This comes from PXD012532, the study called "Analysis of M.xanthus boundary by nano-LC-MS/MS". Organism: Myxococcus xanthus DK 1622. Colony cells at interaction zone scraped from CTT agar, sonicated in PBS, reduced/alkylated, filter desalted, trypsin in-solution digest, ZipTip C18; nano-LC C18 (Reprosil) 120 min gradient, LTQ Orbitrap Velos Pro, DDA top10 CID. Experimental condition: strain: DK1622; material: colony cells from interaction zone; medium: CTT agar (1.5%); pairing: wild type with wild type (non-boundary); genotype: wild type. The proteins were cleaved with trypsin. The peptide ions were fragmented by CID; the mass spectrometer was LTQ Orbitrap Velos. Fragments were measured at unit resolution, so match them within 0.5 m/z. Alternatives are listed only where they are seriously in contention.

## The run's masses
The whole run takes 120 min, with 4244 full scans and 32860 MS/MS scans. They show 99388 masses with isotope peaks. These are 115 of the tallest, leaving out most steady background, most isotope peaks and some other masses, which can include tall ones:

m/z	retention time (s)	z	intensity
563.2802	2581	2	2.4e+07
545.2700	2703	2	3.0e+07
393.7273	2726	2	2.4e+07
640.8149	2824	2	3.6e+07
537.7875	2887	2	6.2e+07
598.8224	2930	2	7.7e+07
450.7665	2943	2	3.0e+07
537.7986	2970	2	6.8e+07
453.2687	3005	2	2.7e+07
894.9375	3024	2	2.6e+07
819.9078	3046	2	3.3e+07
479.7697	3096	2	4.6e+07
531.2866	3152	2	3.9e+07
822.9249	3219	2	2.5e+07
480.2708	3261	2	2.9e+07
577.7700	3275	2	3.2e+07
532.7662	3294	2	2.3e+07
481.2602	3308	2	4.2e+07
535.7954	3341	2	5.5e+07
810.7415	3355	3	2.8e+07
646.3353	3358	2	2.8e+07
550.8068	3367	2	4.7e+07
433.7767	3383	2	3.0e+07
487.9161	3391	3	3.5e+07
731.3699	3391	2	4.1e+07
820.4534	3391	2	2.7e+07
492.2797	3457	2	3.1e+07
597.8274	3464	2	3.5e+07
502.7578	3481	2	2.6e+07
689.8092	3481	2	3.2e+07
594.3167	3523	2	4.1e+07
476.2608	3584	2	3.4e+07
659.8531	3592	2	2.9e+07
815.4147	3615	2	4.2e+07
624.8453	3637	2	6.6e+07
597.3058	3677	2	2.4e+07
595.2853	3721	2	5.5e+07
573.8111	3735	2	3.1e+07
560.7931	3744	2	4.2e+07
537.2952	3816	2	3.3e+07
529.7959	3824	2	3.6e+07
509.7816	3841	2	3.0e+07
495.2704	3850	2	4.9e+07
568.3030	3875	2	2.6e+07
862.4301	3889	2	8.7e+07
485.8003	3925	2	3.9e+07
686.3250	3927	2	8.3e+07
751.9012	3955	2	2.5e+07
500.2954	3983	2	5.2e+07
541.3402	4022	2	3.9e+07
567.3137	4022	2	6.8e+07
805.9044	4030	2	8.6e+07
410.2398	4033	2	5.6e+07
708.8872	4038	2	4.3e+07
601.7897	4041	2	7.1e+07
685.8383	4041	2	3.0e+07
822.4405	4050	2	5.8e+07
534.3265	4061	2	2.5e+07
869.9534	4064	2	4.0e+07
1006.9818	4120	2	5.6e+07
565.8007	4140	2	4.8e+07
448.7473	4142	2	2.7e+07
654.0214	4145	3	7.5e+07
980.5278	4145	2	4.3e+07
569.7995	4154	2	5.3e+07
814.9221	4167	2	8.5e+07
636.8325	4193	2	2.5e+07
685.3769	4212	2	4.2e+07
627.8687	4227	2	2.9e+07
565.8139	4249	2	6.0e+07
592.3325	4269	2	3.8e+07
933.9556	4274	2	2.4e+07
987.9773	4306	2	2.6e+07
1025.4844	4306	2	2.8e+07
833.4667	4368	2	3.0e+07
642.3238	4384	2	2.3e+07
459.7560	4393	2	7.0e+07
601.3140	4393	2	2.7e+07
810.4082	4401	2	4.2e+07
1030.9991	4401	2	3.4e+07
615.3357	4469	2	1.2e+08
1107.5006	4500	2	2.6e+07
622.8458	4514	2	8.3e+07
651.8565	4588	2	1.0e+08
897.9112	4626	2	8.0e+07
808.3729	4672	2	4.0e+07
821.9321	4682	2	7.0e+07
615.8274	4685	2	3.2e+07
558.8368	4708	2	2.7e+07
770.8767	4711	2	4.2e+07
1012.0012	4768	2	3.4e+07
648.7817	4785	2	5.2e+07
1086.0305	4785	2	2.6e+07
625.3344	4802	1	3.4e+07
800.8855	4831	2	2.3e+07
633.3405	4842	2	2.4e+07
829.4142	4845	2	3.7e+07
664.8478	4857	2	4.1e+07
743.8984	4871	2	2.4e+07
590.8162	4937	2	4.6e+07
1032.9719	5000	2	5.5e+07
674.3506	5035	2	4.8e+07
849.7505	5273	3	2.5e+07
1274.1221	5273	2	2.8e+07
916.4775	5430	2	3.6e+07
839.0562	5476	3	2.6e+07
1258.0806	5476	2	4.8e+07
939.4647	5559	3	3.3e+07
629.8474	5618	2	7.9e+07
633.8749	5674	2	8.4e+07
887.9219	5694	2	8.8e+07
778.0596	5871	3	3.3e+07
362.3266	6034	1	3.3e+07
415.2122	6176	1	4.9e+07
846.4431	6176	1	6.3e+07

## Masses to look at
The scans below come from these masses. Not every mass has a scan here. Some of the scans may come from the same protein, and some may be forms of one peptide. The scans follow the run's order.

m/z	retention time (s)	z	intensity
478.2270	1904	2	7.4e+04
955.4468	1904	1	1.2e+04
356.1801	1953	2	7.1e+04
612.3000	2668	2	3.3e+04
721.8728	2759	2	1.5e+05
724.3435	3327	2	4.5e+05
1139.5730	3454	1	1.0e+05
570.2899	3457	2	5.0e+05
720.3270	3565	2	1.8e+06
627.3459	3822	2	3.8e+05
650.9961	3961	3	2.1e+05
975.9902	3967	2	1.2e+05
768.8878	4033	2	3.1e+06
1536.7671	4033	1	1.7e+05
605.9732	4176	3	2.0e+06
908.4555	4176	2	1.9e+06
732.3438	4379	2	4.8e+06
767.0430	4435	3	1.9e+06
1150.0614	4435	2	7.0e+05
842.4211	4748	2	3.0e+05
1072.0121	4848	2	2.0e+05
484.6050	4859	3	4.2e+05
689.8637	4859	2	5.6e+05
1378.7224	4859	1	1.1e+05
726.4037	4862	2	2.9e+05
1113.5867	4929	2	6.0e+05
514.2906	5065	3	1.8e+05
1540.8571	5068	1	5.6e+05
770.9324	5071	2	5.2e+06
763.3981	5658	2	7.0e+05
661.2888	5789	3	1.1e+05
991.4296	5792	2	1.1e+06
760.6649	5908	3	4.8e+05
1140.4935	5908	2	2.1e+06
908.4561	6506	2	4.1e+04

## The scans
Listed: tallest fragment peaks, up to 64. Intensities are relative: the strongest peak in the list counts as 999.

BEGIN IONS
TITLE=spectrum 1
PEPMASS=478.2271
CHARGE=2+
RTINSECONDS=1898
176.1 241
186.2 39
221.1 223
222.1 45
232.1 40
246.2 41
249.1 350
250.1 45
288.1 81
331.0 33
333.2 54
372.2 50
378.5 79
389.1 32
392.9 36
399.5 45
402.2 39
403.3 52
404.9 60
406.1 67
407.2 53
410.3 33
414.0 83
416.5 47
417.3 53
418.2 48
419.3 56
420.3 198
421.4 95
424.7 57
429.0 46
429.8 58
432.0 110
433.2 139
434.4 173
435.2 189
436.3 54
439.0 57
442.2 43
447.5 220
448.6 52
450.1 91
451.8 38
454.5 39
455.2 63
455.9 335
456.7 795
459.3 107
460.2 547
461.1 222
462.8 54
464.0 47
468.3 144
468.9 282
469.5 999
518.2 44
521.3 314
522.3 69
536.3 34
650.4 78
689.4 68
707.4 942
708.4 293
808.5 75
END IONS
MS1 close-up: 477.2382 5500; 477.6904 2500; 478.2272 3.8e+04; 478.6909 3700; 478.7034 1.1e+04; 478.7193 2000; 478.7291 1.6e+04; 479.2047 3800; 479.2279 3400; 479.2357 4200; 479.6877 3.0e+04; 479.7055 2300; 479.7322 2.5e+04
Candidate: FTGETSTGR (firm)
Source protein: Aldehyde dehydrogenase family protein (MXAN_5040, Q1D2C8)
Fragment ions: 221.1 a2+ | 249.1 b2+ | 288.1 b3-H2O+ | 333.2 y3+ | 402.2 y4-H2O+ | 403.3 y4-NH3+ | 417.3 b4-H2O+ | 420.3 y4+ | 435.2 b4+ | 436.3 b4+ 13C | 469.5 parent-H2O++ | 518.2 b5-H2O+ | 521.3 y5+ | 522.3 y5+ 13C | 536.3 b5+ | 650.4 y6+ | 689.4 y7-H2O+ | 707.4 y7+ | 708.4 y7+ 13C | 808.5 y8+

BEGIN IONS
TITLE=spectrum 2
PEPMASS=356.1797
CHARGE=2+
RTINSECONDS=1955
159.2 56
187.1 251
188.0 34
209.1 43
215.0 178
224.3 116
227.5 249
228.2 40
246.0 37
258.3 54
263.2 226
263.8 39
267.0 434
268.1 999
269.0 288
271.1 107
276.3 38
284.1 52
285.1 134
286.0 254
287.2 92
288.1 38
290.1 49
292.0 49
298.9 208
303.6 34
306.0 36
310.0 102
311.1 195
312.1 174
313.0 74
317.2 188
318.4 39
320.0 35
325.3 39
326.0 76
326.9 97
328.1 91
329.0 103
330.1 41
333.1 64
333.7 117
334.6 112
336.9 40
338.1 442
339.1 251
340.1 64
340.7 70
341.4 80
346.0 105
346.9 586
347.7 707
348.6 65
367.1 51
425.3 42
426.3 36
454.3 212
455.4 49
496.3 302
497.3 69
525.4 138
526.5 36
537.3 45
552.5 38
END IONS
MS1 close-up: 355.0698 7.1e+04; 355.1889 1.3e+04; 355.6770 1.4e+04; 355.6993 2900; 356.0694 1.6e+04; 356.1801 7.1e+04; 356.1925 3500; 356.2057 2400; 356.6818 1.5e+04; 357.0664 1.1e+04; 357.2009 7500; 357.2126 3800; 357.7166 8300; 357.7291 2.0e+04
Candidate: DAAHAAR (firm)
Source protein: Aldehyde dehydrogenase family protein (MXAN_5040, Q1D2C8)
Fragment ions: 159.2 a2+ | 187.1 b2+ | 258.3 b3+ | 263.2 y5++ | 298.9 y6++ | 317.2 y3+ | 346.9 parent-H2O++ | 454.3 y4+ | 455.4 y4+ 13C | 525.4 y5+ | 526.5 y5+ 13C | 537.3 b6+

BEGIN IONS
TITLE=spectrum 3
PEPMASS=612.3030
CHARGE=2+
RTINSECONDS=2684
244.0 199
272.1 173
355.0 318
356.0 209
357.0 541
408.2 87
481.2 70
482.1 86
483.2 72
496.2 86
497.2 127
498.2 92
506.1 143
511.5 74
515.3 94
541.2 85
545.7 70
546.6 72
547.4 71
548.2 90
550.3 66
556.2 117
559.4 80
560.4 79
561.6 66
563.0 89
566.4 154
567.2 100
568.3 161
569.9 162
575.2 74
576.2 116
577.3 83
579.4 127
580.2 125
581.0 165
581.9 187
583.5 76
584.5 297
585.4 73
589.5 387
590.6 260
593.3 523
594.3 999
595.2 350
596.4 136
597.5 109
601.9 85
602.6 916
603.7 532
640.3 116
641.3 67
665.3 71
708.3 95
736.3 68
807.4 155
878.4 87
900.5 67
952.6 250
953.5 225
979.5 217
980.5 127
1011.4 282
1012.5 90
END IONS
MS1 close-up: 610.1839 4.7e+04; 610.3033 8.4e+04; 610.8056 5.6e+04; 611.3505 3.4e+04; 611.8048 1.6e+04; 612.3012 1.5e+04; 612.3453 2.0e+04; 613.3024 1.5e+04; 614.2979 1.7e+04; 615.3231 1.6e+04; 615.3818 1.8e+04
Candidate: IVGM(ox)AAEEYPK (good)
Source protein: Beta sliding clamp (dnaN, Q1DFQ6)
Fragment ions: 244.0 y2+ | 541.2 b6-H2O+ | 559.4 b6+ | 665.3 y5+ | 736.3 y6+ | 807.4 y7+ | 1011.4 y9+ | 1012.5 y9+ 13C

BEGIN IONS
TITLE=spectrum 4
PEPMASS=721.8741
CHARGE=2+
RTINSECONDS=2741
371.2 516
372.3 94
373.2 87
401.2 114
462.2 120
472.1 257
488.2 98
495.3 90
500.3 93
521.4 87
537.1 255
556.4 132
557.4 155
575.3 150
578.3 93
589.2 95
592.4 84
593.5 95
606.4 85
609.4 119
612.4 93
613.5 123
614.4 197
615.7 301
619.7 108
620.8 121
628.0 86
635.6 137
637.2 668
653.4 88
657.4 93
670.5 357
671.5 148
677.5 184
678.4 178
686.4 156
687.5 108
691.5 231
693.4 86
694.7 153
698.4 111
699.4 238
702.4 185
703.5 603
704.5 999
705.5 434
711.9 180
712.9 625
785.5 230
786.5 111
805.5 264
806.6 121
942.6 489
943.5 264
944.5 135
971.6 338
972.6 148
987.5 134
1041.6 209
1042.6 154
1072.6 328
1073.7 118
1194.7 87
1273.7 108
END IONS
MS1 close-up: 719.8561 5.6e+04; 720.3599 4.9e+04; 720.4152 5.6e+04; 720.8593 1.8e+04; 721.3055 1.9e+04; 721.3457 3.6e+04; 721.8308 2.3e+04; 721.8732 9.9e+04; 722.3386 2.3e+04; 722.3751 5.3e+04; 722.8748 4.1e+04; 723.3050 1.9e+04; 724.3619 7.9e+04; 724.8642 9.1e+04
Candidate: AVAETWDNGKPVR (firm)
Source protein: Aldehyde dehydrogenase family protein (MXAN_5040, Q1D2C8)
Fragment ions: 371.2 b4+ or y3+ | 537.1 y9++ or b10++ | 556.4 y5+ | 637.2 y11++ | 653.4 y6-NH3+ | 670.5 y6+ | 671.5 y6+ 13C | 686.4 y12++ | 712.9 parent-H2O++ | 785.5 y7+ | 786.5 y7+ 13C | 971.6 y8+ | 972.6 y8+ 13C | 1072.6 y9+ | 1073.7 y9+ 13C

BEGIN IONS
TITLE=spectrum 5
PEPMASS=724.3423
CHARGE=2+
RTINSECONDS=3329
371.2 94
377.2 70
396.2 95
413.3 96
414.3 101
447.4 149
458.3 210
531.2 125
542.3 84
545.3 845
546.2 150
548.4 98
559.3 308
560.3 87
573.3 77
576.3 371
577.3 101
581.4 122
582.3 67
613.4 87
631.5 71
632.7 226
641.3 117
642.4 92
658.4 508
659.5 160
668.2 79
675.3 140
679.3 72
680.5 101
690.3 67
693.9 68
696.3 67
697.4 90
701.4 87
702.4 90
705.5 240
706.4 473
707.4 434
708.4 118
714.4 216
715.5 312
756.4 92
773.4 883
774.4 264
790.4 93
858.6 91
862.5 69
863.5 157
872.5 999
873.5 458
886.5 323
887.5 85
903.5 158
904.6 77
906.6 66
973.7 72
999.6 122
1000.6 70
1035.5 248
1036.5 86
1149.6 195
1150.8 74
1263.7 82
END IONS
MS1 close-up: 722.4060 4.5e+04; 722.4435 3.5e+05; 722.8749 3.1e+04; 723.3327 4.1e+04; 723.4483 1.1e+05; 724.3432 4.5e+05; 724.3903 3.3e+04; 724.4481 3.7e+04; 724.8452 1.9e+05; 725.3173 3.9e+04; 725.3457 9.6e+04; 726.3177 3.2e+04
Candidate: LANNYVDISSGSAH (firm)
Source protein: Beta sliding clamp (dnaN, Q1DFQ6)
Fragment ions: 371.2 y4+ | 396.2 b4-NH3+ | 413.3 b4+ | 458.3 y5+ | 545.3 y6+ | 546.2 y6+ 13C | 548.4 a5+ | 559.3 b5-NH3+ | 560.3 b5-NH3+ 13C | 576.3 b5+ | 577.3 b5+ 13C | 658.4 y7+ | 659.5 y7+ 13C | 675.3 b6+ | 715.5 parent-H2O++ | 773.4 y8+ | 774.4 y8+ 13C | 790.4 b7+ | 872.5 y9+ | 873.5 y9+ 13C | 886.5 b8-NH3+ | 887.5 b8-NH3+ 13C | 903.5 b8+ | 904.6 b8+ 13C | 1035.5 y10+ | 1036.5 y10+ 13C | 1149.6 y11+ | 1263.7 y12+

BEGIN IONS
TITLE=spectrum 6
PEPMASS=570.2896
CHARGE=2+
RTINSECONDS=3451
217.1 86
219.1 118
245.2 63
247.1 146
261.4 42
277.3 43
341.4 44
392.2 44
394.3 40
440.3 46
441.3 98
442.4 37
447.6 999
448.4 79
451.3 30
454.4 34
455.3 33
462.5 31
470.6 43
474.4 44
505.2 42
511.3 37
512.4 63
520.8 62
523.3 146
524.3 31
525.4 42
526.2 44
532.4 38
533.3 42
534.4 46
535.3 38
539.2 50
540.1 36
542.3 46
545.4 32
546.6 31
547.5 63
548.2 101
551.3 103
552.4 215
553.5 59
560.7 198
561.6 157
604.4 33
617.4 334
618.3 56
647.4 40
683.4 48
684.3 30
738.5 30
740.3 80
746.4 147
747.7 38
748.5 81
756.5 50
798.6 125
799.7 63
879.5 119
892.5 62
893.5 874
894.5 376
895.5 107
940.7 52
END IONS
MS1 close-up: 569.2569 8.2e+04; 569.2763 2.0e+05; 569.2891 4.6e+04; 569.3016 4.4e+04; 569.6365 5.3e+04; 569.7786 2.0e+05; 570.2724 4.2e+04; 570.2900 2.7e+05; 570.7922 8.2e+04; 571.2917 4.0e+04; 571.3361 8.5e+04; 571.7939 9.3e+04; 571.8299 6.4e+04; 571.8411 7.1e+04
Candidate: VFFEPQSTGK (firm)
Source protein: Beta sliding clamp (dnaN, Q1DFQ6)
Fragment ions: 219.1 a2+ | 247.1 b2+ | 392.2 y4+ | 394.3 b3+ | 447.6 y8++ | 523.3 b4+ | 524.3 b4+ 13C | 617.4 y6+ | 618.3 y6+ 13C | 746.4 y7+ | 748.5 b6+ | 893.5 y8+ | 894.5 y8+ 13C

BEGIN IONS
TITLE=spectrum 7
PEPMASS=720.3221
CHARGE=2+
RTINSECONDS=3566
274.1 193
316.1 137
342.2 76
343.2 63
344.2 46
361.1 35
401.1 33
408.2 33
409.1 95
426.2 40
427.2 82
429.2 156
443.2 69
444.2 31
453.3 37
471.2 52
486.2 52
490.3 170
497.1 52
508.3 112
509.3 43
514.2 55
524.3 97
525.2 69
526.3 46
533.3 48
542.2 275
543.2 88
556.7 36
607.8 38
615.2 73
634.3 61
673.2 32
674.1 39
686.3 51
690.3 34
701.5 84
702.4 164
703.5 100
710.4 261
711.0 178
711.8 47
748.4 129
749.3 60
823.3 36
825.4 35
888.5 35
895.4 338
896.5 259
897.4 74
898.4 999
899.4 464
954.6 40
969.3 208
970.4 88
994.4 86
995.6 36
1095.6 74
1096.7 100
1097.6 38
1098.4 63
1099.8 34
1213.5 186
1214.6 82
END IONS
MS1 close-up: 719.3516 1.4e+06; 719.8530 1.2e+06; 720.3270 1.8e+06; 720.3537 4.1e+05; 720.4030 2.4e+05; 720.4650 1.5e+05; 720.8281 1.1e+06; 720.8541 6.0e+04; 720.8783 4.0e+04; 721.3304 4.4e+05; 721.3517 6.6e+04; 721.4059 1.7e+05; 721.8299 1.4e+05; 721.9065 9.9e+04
Candidate: LLDEAPDAEC(cam)HLG (firm)
Source protein: Beta sliding clamp (dnaN, Q1DFQ6)
Fragment ions: 342.2 b3+ | 401.1 y7++ | 443.2 a4+ | 453.3 b4-H2O+ | 471.2 b4+ | 486.2 y4+ | 514.2 a5+ | 524.3 b5-H2O+ | 542.2 b5+ | 543.2 b5+ 13C | 615.2 y5+ | 686.3 y6+ | 825.4 b8+ | 898.4 y8+ | 899.4 y8+ 13C | 954.6 b9+ | 969.3 y9+ | 970.4 y9+ 13C | 1098.4 y10+ | 1213.5 y11+ | 1214.6 y11+ 13C

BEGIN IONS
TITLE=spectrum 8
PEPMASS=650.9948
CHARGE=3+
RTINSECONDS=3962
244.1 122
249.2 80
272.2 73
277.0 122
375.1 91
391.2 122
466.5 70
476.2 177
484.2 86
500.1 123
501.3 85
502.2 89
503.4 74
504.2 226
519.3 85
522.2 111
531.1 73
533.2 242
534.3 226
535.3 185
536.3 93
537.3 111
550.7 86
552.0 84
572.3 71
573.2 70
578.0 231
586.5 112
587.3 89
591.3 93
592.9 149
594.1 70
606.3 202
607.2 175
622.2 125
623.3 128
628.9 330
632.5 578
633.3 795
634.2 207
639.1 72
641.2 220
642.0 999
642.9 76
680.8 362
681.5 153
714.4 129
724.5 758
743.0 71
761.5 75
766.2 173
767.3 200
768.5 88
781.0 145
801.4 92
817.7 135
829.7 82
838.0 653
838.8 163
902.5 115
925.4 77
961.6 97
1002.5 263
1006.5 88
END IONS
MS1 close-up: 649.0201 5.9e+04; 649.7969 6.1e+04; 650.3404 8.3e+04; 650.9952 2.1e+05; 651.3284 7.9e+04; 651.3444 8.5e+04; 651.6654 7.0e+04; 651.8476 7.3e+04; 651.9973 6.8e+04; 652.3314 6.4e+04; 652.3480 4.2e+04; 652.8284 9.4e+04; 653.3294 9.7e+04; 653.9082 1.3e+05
Candidate: FENISPVTGKPFC(cam)EVAR (firm)
Source protein: Aldehyde dehydrogenase family protein (MXAN_5040, Q1D2C8)
Fragment ions: 249.2 a2+ | 277.0 b2+ | 391.2 b3+ or y6++ | 504.2 b4+ | 537.3 b10++ | 591.3 b5+ | 632.5 y11++ | 680.8 y12++ | 724.5 y13++ | 781.0 y14++ or y6+ | 838.0 y15++ | 902.5 y16++ | 1006.5 y8+

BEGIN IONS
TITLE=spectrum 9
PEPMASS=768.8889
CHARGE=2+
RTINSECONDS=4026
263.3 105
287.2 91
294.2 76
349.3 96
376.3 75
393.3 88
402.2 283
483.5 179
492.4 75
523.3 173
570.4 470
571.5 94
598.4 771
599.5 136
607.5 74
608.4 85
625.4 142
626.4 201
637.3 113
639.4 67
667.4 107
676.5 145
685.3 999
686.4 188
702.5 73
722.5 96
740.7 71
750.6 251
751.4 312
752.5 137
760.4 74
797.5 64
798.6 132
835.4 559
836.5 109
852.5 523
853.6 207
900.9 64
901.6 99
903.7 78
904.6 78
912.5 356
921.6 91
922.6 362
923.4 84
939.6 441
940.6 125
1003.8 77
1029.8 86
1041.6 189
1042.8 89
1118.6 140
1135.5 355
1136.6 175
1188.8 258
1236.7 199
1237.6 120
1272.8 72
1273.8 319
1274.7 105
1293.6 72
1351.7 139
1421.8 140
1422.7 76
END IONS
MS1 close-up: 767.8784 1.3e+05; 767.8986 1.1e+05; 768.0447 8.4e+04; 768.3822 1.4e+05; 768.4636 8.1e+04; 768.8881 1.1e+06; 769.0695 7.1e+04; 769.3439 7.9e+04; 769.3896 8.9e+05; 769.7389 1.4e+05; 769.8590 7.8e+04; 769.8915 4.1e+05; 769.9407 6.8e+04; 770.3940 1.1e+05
Candidate: GQYFENISPVTGKP (firm)
Source protein: Aldehyde dehydrogenase family protein (MXAN_5040, Q1D2C8)
Fragment ions: 349.3 b3+ | 402.2 y4+ | 598.4 y6+ | 599.5 y6+ 13C | 607.5 b5-H2O+ | 608.4 b5-NH3+ | 625.4 b5+ | 667.4 y7-H2O+ or y12-H2O++ | 676.5 y12++ | 685.3 y7+ | 686.4 y7+ 13C | 722.5 b6-NH3+ | 740.7 y13++ | 798.6 y8+ | 835.4 b7-NH3+ | 836.5 b7-NH3+ 13C | 852.5 b7+ | 853.6 b7+ 13C | 912.5 y9+ | 921.6 b8-H2O+ | 939.6 b8+ | 940.6 b8+ 13C | 1041.6 y10+ | 1118.6 b10-NH3+ | 1135.5 b10+ | 1136.6 b10+ 13C | 1188.8 y11+ | 1236.7 b11+ | 1237.6 b11+ 13C | 1293.6 b12+ | 1351.7 y12+ | 1421.8 b13+ | 1422.7 b13+ 13C

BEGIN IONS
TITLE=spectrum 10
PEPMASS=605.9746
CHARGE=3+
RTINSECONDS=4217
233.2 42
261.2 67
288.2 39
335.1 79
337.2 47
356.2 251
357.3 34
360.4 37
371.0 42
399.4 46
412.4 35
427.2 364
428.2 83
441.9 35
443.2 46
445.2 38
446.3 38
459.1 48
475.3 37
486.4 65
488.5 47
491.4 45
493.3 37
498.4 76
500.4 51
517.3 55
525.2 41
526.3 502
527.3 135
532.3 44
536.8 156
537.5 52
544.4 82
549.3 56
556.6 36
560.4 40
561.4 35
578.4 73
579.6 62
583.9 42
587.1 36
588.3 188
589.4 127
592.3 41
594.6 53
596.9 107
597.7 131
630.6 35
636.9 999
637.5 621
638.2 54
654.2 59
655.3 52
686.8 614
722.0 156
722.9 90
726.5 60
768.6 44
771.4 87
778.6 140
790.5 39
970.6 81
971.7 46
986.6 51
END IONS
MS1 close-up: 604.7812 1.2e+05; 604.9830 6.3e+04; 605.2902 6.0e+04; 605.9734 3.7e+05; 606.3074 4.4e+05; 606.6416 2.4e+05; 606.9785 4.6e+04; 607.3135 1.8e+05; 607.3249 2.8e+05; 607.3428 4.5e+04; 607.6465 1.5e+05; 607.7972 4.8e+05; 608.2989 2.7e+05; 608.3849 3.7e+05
Candidate: EMLAVAETWDNGKPVR (firm)
Source protein: Aldehyde dehydrogenase family protein (MXAN_5040, Q1D2C8)
Fragment ions: 261.2 b2+ | 356.2 b3-H2O+ | 357.3 b3-H2O+ 13C | 427.2 b4-H2O+ | 428.2 b4-H2O+ 13C | 445.2 b4+ | 486.4 y8++ | 526.3 b5-H2O+ | 527.3 b5-H2O+ 13C | 536.8 y9++ | 544.4 b5+ | 636.9 y11++ | 686.8 y12++ | 722.0 y13++ | 778.6 y14++

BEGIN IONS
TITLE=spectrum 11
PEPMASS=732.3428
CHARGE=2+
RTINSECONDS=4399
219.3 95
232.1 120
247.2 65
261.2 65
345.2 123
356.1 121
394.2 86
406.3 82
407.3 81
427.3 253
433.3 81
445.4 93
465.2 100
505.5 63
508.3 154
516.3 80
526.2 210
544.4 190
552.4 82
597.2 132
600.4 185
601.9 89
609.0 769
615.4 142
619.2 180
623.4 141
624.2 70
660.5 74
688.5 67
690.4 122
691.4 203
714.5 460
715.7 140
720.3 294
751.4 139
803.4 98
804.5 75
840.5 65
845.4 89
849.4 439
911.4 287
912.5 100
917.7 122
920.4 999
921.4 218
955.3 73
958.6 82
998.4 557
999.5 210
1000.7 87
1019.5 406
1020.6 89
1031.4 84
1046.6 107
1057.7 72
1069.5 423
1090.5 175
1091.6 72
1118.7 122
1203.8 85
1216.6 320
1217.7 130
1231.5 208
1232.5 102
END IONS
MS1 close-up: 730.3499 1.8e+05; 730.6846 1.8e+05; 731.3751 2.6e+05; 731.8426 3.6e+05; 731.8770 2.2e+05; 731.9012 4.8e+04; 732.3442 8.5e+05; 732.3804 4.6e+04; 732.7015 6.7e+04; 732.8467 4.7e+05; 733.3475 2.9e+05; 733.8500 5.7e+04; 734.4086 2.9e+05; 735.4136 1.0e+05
Against scan 10, this peptide measures about 352.23 Da lighter. The peaks in common include that scan's b2+, b4+ and b5+.
Candidate: EMLAVAETWDNGK (firm)
Source protein: Aldehyde dehydrogenase family protein (MXAN_5040, Q1D2C8)
Fragment ions: 261.2 b2+ | 356.1 b3-H2O+ | 433.3 y4+ | 445.4 b4+ | 516.3 a5+ | 526.2 b5-H2O+ | 544.4 b5+ | 615.4 b6+ | 619.2 y5+ | 720.3 y6+ | 845.4 b8+ | 849.4 y7+ | 920.4 y8+ | 921.4 y8+ 13C | 1019.5 y9+ | 1020.6 y9+ 13C | 1031.4 b9+ | 1090.5 y10+ | 1091.6 y10+ 13C

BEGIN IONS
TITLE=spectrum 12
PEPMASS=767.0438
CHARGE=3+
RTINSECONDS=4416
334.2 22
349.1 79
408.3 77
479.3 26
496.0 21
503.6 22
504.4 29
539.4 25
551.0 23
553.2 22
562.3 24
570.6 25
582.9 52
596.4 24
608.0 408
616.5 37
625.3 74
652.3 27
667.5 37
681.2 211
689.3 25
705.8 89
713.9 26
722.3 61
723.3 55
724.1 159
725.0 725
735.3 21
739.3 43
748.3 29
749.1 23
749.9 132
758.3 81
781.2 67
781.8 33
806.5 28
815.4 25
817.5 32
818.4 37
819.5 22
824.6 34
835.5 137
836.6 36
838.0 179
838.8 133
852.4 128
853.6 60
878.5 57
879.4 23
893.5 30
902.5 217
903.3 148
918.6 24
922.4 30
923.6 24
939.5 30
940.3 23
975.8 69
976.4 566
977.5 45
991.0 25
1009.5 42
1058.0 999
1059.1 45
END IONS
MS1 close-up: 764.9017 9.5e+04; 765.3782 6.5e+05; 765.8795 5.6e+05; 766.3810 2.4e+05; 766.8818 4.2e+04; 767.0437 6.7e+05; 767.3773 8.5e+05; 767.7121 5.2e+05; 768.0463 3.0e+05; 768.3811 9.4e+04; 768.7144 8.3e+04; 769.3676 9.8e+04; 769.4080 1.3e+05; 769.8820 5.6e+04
Relative to scan 8, this peptide measures about 348.15 Da heavier. Shared peaks include that scan's y12++, y13++, y15++ and y16++. Moved by the same mass: scan 8's b2+ to 625.3 (b5+ here), b4+ to 852.4 (b7+ here), b5+ to 939.5 (b8+ here).
Candidate: GQYFENISPVTGKPFC(cam)EVAR (firm)
Source protein: Aldehyde dehydrogenase family protein (MXAN_5040, Q1D2C8)
Fragment ions: 349.1 b3+ | 582.9 y10++ | 625.3 b5+ | 681.2 y12++ | 724.1 y13++ | 739.3 b6+ | 838.0 y15++ | 852.4 b7+ | 878.5 y7+ | 879.4 y7+ 13C | 902.5 y16++ | 939.5 b8+ | 976.4 y17++ | 1058.0 y18++

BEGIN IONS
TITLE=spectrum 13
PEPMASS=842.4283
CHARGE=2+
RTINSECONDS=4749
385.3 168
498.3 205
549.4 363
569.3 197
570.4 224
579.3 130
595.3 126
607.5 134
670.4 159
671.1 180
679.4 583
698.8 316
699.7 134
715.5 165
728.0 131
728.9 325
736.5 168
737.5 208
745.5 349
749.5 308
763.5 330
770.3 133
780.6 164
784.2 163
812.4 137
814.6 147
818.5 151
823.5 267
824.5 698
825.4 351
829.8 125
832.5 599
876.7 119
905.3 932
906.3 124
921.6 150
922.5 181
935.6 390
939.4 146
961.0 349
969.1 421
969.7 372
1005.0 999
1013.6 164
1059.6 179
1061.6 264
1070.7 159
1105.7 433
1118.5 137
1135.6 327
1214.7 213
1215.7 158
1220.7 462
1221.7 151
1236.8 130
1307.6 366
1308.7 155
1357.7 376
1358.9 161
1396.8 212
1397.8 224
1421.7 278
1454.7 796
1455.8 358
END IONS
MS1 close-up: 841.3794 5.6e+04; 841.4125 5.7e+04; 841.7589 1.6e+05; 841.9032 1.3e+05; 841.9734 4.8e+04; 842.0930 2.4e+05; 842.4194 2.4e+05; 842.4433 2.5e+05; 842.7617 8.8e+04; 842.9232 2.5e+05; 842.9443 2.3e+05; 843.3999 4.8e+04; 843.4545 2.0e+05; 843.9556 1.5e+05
Against scan 9, this peptide measures about 147.08 Da heavier. Recurring here: scan 9's b8+, b10+ and b13+. Moved by the same mass: that scan's y4+ to 549.4 (y5+ here), y6+ to 745.5 (y7+ here), y7+ to 832.5 (y8+ here), y9+ to 1059.6 (y10+ here).
Candidate: GQYFENISPVTGKPF (firm)
Source protein: Aldehyde dehydrogenase family protein (MXAN_5040, Q1D2C8)
Fragment ions: 549.4 y5+ | 745.5 y7+ | 832.5 y8+ | 922.5 b8-NH3+ | 939.4 b8+ | 1059.6 y10+ | 1118.5 b10-NH3+ | 1135.6 b10+ | 1421.7 b13+

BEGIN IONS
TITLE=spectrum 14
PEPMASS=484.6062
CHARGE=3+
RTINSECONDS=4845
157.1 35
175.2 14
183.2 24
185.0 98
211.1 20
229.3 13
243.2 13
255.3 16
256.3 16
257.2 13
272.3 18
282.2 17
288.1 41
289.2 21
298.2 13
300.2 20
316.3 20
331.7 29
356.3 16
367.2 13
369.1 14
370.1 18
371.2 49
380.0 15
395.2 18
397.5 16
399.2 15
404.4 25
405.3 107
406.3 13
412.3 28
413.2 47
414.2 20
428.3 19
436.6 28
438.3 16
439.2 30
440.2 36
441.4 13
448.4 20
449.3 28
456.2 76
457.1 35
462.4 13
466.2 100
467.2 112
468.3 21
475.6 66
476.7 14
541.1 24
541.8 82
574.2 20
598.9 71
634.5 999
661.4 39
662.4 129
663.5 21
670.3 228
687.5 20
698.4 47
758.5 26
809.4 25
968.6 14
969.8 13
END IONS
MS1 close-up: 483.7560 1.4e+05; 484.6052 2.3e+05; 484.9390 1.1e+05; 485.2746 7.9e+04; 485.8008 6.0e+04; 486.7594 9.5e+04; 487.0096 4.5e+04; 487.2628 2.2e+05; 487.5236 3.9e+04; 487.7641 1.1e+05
Candidate: LAADIPLAIDHFR (firm)
Source protein: Aldehyde dehydrogenase family protein (MXAN_5040, Q1D2C8)
Fragment ions: 185.0 b2+ | 371.2 b4+ | 456.2 a5+ | 466.2 b5-H2O+ | 467.2 b5-NH3+ | 468.3 b5-NH3+ 13C | 541.8 y9++ | 598.9 y10++ | 634.5 y11++ | 670.3 y5-NH3+ or y12++ | 687.5 y5+ | 758.5 y6+

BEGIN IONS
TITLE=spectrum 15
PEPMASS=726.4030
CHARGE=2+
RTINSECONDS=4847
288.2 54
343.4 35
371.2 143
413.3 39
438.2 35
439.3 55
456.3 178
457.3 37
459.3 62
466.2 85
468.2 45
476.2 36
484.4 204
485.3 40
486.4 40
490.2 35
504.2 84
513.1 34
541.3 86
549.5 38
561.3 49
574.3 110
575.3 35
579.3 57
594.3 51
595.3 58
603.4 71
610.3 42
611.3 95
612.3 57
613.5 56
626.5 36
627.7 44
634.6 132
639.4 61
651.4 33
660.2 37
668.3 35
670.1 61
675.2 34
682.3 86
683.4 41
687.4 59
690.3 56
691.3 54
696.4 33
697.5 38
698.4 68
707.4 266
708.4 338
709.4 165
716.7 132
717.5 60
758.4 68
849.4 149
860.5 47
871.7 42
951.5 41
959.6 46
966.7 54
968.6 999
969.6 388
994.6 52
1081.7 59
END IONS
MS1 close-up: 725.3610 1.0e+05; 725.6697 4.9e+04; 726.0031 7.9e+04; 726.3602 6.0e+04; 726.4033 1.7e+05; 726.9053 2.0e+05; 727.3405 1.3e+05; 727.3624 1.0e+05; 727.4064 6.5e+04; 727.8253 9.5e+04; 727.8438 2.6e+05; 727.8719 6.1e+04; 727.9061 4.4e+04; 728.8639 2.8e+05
The same neutral mass as scan 14, at another charge and at about the same time. Recurring here: scan 14's b4+, y5+, y6+, y9++ and y11++.
Candidate: LAADIPLAIDHFR (firm)
Source protein: Aldehyde dehydrogenase family protein (MXAN_5040, Q1D2C8)
Fragment ions: 371.2 b4+ | 456.3 a5+ | 459.3 y3+ | 466.2 b5-H2O+ | 484.4 b5+ | 485.3 b5+ 13C | 541.3 y9++ | 574.3 y4+ | 575.3 y4+ 13C | 634.6 y11++ | 687.4 y5+ | 758.4 y6+ | 860.5 b9-H2O+ | 968.6 y8+ | 969.6 y8+ 13C | 1081.7 y9+

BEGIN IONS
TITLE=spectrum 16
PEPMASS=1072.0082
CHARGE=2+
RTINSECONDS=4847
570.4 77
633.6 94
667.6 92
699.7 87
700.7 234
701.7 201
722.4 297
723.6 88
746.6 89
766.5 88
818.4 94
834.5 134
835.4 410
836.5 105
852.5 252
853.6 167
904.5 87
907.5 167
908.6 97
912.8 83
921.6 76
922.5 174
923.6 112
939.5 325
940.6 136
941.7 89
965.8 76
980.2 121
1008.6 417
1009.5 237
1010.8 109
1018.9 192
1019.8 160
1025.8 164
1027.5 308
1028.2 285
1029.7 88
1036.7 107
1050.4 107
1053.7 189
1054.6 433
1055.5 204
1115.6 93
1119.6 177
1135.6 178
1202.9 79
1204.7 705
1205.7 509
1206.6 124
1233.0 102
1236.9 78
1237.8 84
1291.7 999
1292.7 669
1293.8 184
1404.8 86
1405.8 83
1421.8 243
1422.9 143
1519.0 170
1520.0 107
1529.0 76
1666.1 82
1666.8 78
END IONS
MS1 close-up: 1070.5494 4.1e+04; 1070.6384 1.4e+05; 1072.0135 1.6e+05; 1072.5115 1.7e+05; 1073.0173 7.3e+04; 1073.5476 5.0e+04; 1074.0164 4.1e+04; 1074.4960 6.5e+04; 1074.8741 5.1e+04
Relative to scan 13, the neutral mass is about 459.16 Da heavier. Recurring here: scan 13's b8+, b10+ and b13+. Moved by the same mass: that scan's y5+ to 1008.6 (y9+ here), y7+ to 1204.7 (y11+ here), y8+ to 1291.7 (y12+ here).
Candidate: GQYFENISPVTGKPFC(cam)EVA (firm)
Source protein: Aldehyde dehydrogenase family protein (MXAN_5040, Q1D2C8)
Fragment ions: 722.4 y6+ or b6-NH3+ | 834.5 b7-H2O+ | 835.4 b7-NH3+ | 836.5 b7-NH3+ 13C | 852.5 b7+ | 853.6 b7+ 13C | 907.5 y8+ | 908.6 y8+ 13C | 921.6 b8-H2O+ | 922.5 b8-NH3+ | 923.6 b8-NH3+ 13C | 939.5 b8+ | 940.6 b8+ 13C | 1008.6 y9+ | 1009.5 y9+ 13C | 1027.5 b18++ | 1135.6 b10+ | 1204.7 y11+ | 1205.7 y11+ 13C | 1236.9 b11+ | 1291.7 y12+ | 1292.7 y12+ 13C | 1404.8 y13+ or b13-NH3+ | 1421.8 b13+ | 1422.9 b13+ 13C

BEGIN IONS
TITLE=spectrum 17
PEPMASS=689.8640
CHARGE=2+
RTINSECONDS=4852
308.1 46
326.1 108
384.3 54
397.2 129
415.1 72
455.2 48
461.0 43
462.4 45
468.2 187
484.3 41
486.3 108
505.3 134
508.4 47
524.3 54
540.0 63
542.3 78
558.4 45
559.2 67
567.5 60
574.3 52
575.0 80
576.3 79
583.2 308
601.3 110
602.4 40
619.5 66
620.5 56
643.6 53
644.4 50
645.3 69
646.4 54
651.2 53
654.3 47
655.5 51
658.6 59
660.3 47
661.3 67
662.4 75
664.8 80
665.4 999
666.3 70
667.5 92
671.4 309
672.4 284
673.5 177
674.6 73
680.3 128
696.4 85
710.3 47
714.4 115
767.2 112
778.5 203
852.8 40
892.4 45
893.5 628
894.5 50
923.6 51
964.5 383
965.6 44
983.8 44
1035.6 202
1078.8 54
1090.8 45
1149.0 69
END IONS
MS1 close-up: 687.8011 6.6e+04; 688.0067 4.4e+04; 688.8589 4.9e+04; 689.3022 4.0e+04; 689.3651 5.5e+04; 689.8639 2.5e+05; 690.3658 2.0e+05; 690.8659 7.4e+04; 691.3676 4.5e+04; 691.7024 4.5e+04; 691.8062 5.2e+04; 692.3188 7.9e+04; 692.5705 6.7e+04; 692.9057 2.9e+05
Candidate: ETLAADIPLAIDH (firm)
Source protein: Aldehyde dehydrogenase family protein (MXAN_5040, Q1D2C8)
Fragment ions: 326.1 b3-H2O+ | 384.3 y3+ | 397.2 b4-H2O+ | 455.2 y4+ | 468.2 b5-H2O+ | 486.3 b5+ | 583.2 b6-H2O+ | 601.3 b6+ | 602.4 b6+ 13C | 665.4 y6+ | 666.3 y6+ 13C | 696.4 b7-H2O+ | 714.4 b7+ | 778.5 y7+ | 893.5 y8+ | 894.5 y8+ 13C | 964.5 y9+ | 965.6 y9+ 13C | 1035.6 y10+

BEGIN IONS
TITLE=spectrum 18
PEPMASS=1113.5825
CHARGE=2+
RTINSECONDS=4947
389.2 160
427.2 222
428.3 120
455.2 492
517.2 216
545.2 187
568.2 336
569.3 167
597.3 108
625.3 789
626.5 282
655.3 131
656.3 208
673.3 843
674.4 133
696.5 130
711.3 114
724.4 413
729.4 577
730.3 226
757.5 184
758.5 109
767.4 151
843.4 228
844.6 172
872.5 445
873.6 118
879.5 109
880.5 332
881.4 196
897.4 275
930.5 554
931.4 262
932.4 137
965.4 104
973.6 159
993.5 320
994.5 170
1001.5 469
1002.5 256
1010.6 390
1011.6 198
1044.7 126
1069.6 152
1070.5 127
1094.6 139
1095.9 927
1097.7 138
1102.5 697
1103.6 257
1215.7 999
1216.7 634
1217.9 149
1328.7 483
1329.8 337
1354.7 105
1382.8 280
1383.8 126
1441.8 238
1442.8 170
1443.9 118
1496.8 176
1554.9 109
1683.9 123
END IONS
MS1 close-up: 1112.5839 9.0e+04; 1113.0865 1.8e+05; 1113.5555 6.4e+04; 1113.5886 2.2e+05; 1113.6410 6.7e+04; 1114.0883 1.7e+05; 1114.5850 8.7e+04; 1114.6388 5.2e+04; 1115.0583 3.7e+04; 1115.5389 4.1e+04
Candidate: IGLEENQLIITASNPDLGEAK picked at isotope +1 (good)
Source protein: Beta sliding clamp (dnaN, Q1DFQ6)
Fragment ions: 517.2 y5+ | 656.3 b6+ | 711.3 y7-H2O+ | 729.4 y7+ | 730.3 y7+ 13C | 767.4 b7-NH3+ | 843.4 y8+ | 879.5 b8-H2O+ | 880.5 b8-NH3+ | 881.4 b8-NH3+ 13C | 897.4 b8+ | 930.5 y9+ | 931.4 y9+ 13C | 993.5 b9-NH3+ | 994.5 b9-NH3+ 13C | 1001.5 y10+ | 1002.5 y10+ 13C | 1010.6 b9+ | 1011.6 b9+ 13C | 1102.5 y11+ | 1103.6 y11+ 13C | 1215.7 y12+ | 1216.7 y12+ 13C | 1328.7 y13+ | 1329.8 y13+ 13C | 1382.8 b13+ | 1383.8 b13+ 13C | 1441.8 y14+ | 1442.8 y14+ 13C | 1496.8 b14+ | 1683.9 y16+

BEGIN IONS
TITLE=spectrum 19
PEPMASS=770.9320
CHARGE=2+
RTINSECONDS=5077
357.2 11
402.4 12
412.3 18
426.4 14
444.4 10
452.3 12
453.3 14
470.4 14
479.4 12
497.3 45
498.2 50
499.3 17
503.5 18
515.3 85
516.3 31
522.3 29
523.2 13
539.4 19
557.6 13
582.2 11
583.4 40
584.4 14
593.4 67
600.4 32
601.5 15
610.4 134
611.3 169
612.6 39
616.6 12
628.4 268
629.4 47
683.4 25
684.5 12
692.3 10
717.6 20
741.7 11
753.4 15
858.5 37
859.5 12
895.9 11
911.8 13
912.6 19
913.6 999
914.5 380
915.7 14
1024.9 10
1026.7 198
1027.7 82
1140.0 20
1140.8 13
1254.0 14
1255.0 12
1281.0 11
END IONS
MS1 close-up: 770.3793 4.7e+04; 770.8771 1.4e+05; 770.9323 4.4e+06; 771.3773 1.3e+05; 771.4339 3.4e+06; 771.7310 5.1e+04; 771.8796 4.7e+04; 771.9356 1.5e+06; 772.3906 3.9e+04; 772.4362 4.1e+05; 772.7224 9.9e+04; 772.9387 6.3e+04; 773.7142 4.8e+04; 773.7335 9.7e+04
Candidate: ASENLIPVTLELGGK (firm)
Source protein: Aldehyde dehydrogenase family protein (MXAN_5040, Q1D2C8)
Fragment ions: 497.3 b5-H2O+ | 498.2 b5-NH3+ | 499.3 b5-NH3+ 13C | 515.3 b5+ | 516.3 b5+ 13C | 600.4 a6+ | 610.4 b6-H2O+ | 611.3 b6-NH3+ | 628.4 b6+ | 629.4 b6+ 13C | 717.6 y7+ | 913.6 y9+ | 914.5 y9+ 13C | 1026.7 y10+ | 1027.7 y10+ 13C | 1140.0 y11+ | 1140.8 y11+ 13C

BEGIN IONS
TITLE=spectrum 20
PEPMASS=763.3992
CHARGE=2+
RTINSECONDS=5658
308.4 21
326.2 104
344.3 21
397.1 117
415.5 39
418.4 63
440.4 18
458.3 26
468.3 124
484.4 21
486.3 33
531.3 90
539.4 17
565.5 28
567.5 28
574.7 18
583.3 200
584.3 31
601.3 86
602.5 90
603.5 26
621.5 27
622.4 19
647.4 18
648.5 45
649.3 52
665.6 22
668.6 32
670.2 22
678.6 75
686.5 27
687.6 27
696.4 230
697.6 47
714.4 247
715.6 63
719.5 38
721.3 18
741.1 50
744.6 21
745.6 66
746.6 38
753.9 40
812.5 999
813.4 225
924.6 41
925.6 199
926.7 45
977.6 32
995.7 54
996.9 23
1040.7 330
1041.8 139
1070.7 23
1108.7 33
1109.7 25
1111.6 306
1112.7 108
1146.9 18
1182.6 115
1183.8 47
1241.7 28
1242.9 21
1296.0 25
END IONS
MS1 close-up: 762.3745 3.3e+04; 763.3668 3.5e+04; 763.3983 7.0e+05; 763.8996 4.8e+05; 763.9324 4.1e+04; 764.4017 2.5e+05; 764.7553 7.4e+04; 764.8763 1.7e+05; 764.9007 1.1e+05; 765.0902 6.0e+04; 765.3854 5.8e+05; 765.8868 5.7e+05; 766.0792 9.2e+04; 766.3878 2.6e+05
Compared with scan 17, this peptide measures about 147.07 Da heavier. Recurring here: that scan's b5+, b6+ and b7+. Moved by the same mass: that scan's y3+ to 531.3 (y4+ here), y4+ to 602.5 (y5+ here), y6+ to 812.5 (y7+ here), y7+ to 925.6 (y8+ here), y8+ to 1040.7 (y9+ here).
Candidate: ETLAADIPLAIDHF (firm)
Source protein: Aldehyde dehydrogenase family protein (MXAN_5040, Q1D2C8)
Fragment ions: 326.2 b3-H2O+ | 344.3 b3+ | 418.4 y3+ | 458.3 a5+ | 468.3 b5-H2O+ | 486.3 b5+ | 531.3 y4+ | 583.3 b6-H2O+ | 601.3 b6+ | 602.5 y5+ | 603.5 y5+ 13C | 648.5 y12++ | 696.4 b7-H2O+ | 697.6 b7-H2O+ 13C | 714.4 b7+ | 812.5 y7+ | 813.4 y7+ 13C | 924.6 b9+ | 925.6 y8+ | 926.7 y8+ 13C | 977.6 b10-H2O+ | 995.7 b10+ | 996.9 b10+ 13C | 1040.7 y9+ | 1041.8 y9+ 13C | 1108.7 b11+ | 1109.7 b11+ 13C | 1111.6 y10+ | 1112.7 y10+ 13C | 1182.6 y11+ | 1183.8 y11+ 13C

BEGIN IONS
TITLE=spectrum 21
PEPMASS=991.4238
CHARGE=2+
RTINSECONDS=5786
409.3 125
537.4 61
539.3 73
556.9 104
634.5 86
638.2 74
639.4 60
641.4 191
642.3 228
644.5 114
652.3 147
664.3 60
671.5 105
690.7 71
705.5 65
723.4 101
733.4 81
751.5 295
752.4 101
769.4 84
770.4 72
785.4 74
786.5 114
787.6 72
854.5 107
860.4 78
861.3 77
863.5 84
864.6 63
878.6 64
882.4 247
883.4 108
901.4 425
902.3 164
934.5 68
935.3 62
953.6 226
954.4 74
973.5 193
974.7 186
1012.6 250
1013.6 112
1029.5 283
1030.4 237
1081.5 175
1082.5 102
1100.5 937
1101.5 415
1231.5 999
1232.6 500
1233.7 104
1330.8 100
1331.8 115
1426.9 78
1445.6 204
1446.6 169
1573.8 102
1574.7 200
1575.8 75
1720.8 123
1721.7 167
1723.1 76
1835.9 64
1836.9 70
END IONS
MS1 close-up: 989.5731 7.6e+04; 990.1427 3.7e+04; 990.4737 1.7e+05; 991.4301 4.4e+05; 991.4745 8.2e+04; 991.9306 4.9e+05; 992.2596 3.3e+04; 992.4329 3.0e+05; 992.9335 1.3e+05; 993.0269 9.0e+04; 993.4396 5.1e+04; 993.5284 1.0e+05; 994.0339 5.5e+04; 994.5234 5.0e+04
Candidate: IFFEDVMAQDDDFFDK (firm)
Source protein: Aldehyde dehydrogenase family protein (MXAN_5040, Q1D2C8)
Fragment ions: 409.3 y3+ | 537.4 b4+ | 539.3 y4-NH3+ | 634.5 b5-H2O+ | 652.3 b5+ | 671.5 y5+ | 723.4 y12++ or a6+ | 733.4 b6-H2O+ | 751.5 b6+ | 752.4 b6+ 13C | 769.4 y6-NH3+ | 786.5 y6+ | 787.6 y6+ 13C | 854.5 a7+ | 882.4 b7+ | 901.4 y7+ | 902.3 y7+ 13C | 953.6 b8+ | 954.4 b8+ 13C | 1029.5 y8+ | 1030.4 y8+ 13C | 1081.5 b9+ | 1100.5 y9+ | 1101.5 y9+ 13C | 1231.5 y10+ | 1232.6 y10+ 13C | 1445.6 y12+ | 1446.6 y12+ 13C | 1573.8 b13+ | 1574.7 y13+ | 1575.8 y13+ 13C | 1720.8 b14+ | 1721.7 y14+ | 1835.9 b15+ | 1836.9 b15+ 13C

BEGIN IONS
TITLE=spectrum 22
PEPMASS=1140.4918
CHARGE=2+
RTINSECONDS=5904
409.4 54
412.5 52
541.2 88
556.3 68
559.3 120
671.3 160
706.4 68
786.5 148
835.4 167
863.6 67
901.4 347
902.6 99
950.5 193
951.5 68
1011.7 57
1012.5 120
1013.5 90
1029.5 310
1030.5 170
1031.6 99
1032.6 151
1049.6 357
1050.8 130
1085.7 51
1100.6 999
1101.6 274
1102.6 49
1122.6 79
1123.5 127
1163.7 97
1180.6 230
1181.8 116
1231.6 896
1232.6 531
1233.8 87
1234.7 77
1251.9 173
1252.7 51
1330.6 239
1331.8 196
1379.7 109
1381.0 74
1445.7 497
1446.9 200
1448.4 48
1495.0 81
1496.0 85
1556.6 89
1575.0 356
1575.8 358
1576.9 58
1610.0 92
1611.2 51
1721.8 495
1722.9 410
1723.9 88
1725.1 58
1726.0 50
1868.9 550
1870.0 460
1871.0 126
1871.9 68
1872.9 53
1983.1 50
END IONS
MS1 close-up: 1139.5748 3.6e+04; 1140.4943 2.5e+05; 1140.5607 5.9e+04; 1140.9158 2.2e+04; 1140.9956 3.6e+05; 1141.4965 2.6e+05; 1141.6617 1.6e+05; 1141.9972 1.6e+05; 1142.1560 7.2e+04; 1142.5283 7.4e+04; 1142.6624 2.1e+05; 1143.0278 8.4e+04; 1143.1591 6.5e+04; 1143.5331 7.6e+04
Against scan 21, the neutral mass is about 298.14 Da heavier. Shared peaks include scan 21's y6+, y7+, y8+, y9+, y10+, y12+, y13+ and y14+. Shifted by that mass: that scan's b4+ to 835.4 (b7+ here), b5+ to 950.5 (b8+ here), b6+ to 1049.6 (b9+ here), b7+ to 1180.6 (b10+ here), b8+ to 1251.9 (b11+ here).
Candidate: SPNIFFEDVMAQDDDFFDK (firm)
Source protein: Aldehyde dehydrogenase family protein (MXAN_5040, Q1D2C8)
Fragment ions: 409.4 y3+ | 412.5 b4+ | 541.2 b5-H2O+ | 556.3 y4+ | 559.3 b5+ | 671.3 y5+ | 706.4 b6+ | 786.5 y6+ | 835.4 b7+ | 901.4 y7+ | 902.6 y7+ 13C | 950.5 b8+ | 951.5 b8+ 13C | 1011.7 y8-H2O+ | 1012.5 y8-NH3+ | 1013.5 y8-NH3+ 13C | 1029.5 y8+ | 1030.5 y8+ 13C | 1032.6 b9-NH3+ | 1049.6 b9+ | 1050.8 b9+ 13C | 1100.6 y9+ | 1101.6 y9+ 13C | 1180.6 b10+ | 1181.8 b10+ 13C | 1231.6 y10+ | 1232.6 y10+ 13C | 1251.9 b11+ | 1252.7 b11+ 13C | 1330.6 y11+ | 1379.7 b12+ | 1445.7 y12+ | 1446.9 y12+ 13C | 1575.0 y13+ | 1575.8 y13+ 13C | 1610.0 b14+ | 1721.8 y14+ | 1722.9 y14+ 13C | 1868.9 y15+ | 1870.0 y15+ 13C | 1871.9 b16+ | 1872.9 b16+ 13C

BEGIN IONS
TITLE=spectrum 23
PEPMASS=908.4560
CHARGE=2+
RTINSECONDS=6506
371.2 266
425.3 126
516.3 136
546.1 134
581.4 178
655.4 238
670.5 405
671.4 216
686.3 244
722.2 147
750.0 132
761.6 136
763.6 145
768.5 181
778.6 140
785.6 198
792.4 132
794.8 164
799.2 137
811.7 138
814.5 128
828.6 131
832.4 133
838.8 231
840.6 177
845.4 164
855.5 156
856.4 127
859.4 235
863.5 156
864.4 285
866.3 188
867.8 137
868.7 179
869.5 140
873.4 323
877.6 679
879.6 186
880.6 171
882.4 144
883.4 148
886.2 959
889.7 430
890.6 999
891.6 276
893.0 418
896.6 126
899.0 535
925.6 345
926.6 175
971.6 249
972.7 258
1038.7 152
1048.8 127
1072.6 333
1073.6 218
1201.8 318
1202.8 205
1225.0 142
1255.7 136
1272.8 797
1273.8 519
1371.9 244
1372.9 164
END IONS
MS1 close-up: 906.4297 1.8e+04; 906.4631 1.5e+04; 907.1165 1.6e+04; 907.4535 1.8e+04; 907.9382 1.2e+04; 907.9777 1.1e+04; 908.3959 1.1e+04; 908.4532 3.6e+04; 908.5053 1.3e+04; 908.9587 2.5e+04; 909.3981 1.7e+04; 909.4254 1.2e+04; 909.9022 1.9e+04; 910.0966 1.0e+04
Relative to scan 11, the neutral mass is about 352.23 Da heavier. Shared peaks include that scan's b8+. Shifted by that mass: that scan's y4+ to 785.6 (y7+ here), y5+ to 971.6 (y8+ here), y6+ to 1072.6 (y9+ here), y7+ to 1201.8 (y10+ here), y8+ to 1272.8 (y11+ here).
Candidate: EMLAVAETWDNGKPVR (firm)
Source protein: Aldehyde dehydrogenase family protein (MXAN_5040, Q1D2C8)
Fragment ions: 670.5 y6+ | 671.4 y6+ 13C | 722.2 y13++ | 768.5 y7-NH3+ | 778.6 y14++ | 785.6 y7+ | 845.4 b8+ | 899.0 parent-H2O++ | 971.6 y8+ | 1072.6 y9+ | 1073.6 y9+ 13C | 1201.8 y10+ | 1202.8 y10+ 13C | 1255.7 y11-NH3+ | 1272.8 y11+ | 1273.8 y11+ 13C | 1371.9 y12+ | 1372.9 y12+ 13C

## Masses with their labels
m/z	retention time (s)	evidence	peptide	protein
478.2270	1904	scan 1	FTGETSTGR	Aldehyde dehydrogenase family protein (Q1D2C8)
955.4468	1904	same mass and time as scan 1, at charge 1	FTGETSTGR	Aldehyde dehydrogenase family protein (Q1D2C8)
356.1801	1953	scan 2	DAAHAAR	Aldehyde dehydrogenase family protein (Q1D2C8)
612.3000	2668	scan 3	IVGM(ox)AAEEYPK	dnaN
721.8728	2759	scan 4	AVAETWDNGKPVR	Aldehyde dehydrogenase family protein (Q1D2C8)
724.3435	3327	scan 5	LANNYVDISSGSAH	dnaN
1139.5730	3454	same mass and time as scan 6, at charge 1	VFFEPQSTGK	dnaN
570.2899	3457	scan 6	VFFEPQSTGK	dnaN
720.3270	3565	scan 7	LLDEAPDAEC(cam)HLG	dnaN
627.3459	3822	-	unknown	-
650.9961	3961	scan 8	FENISPVTGKPFC(cam)EVAR	Aldehyde dehydrogenase family protein (Q1D2C8)
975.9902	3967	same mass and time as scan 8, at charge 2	FENISPVTGKPFC(cam)EVAR	Aldehyde dehydrogenase family protein (Q1D2C8)
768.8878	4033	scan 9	GQYFENISPVTGKP	Aldehyde dehydrogenase family protein (Q1D2C8)
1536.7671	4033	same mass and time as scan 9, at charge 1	GQYFENISPVTGKP	Aldehyde dehydrogenase family protein (Q1D2C8)
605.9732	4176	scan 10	EMLAVAETWDNGKPVR	Aldehyde dehydrogenase family protein (Q1D2C8)
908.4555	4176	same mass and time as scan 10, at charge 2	EMLAVAETWDNGKPVR	Aldehyde dehydrogenase family protein (Q1D2C8)
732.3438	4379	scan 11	EMLAVAETWDNGK	Aldehyde dehydrogenase family protein (Q1D2C8)
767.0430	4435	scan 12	GQYFENISPVTGKPFC(cam)EVAR	Aldehyde dehydrogenase family protein (Q1D2C8)
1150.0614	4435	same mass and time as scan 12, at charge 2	GQYFENISPVTGKPFC(cam)EVAR	Aldehyde dehydrogenase family protein (Q1D2C8)
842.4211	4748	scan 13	GQYFENISPVTGKPF	Aldehyde dehydrogenase family protein (Q1D2C8)
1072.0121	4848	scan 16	GQYFENISPVTGKPFC(cam)EVA	Aldehyde dehydrogenase family protein (Q1D2C8)
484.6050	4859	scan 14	LAADIPLAIDHFR	Aldehyde dehydrogenase family protein (Q1D2C8)
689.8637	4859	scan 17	ETLAADIPLAIDH	Aldehyde dehydrogenase family protein (Q1D2C8)
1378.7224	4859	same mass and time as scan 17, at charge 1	ETLAADIPLAIDH	Aldehyde dehydrogenase family protein (Q1D2C8)
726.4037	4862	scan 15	LAADIPLAIDHFR	Aldehyde dehydrogenase family protein (Q1D2C8)
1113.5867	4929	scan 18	IGLEENQLIITASNPDLGEAK picked at isotope +1	dnaN
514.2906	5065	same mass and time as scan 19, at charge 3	ASENLIPVTLELGGK	Aldehyde dehydrogenase family protein (Q1D2C8)
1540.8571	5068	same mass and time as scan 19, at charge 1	ASENLIPVTLELGGK	Aldehyde dehydrogenase family protein (Q1D2C8)
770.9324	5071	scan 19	ASENLIPVTLELGGK	Aldehyde dehydrogenase family protein (Q1D2C8)
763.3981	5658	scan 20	ETLAADIPLAIDHF	Aldehyde dehydrogenase family protein (Q1D2C8)
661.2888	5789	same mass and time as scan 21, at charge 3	IFFEDVMAQDDDFFDK	Aldehyde dehydrogenase family protein (Q1D2C8)
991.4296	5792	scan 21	IFFEDVMAQDDDFFDK	Aldehyde dehydrogenase family protein (Q1D2C8)
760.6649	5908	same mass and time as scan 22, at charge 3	SPNIFFEDVMAQDDDFFDK	Aldehyde dehydrogenase family protein (Q1D2C8)
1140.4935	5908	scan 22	SPNIFFEDVMAQDDDFFDK	Aldehyde dehydrogenase family protein (Q1D2C8)
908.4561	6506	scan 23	EMLAVAETWDNGKPVR	Aldehyde dehydrogenase family protein (Q1D2C8)

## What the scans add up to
- Scans 1, 2, 4, 8, 9, 10, 11, 12, 13, 14, 15, 16, 17, 19, 20, 21, 22 and 23: 16 peptides of Aldehyde dehydrogenase family protein (MXAN_5040, Q1D2C8). These scans cover residues 33-52, 63-69, 96-126, 238-246 and 252-285 of its 506 residues.
- Scans 3, 5, 6, 7 and 18: 5 peptides of Beta sliding clamp (dnaN, Q1DFQ6). These scans cover residues 91-104, 107-117, 157-166, 207-219 and 285-305 of its 368 residues.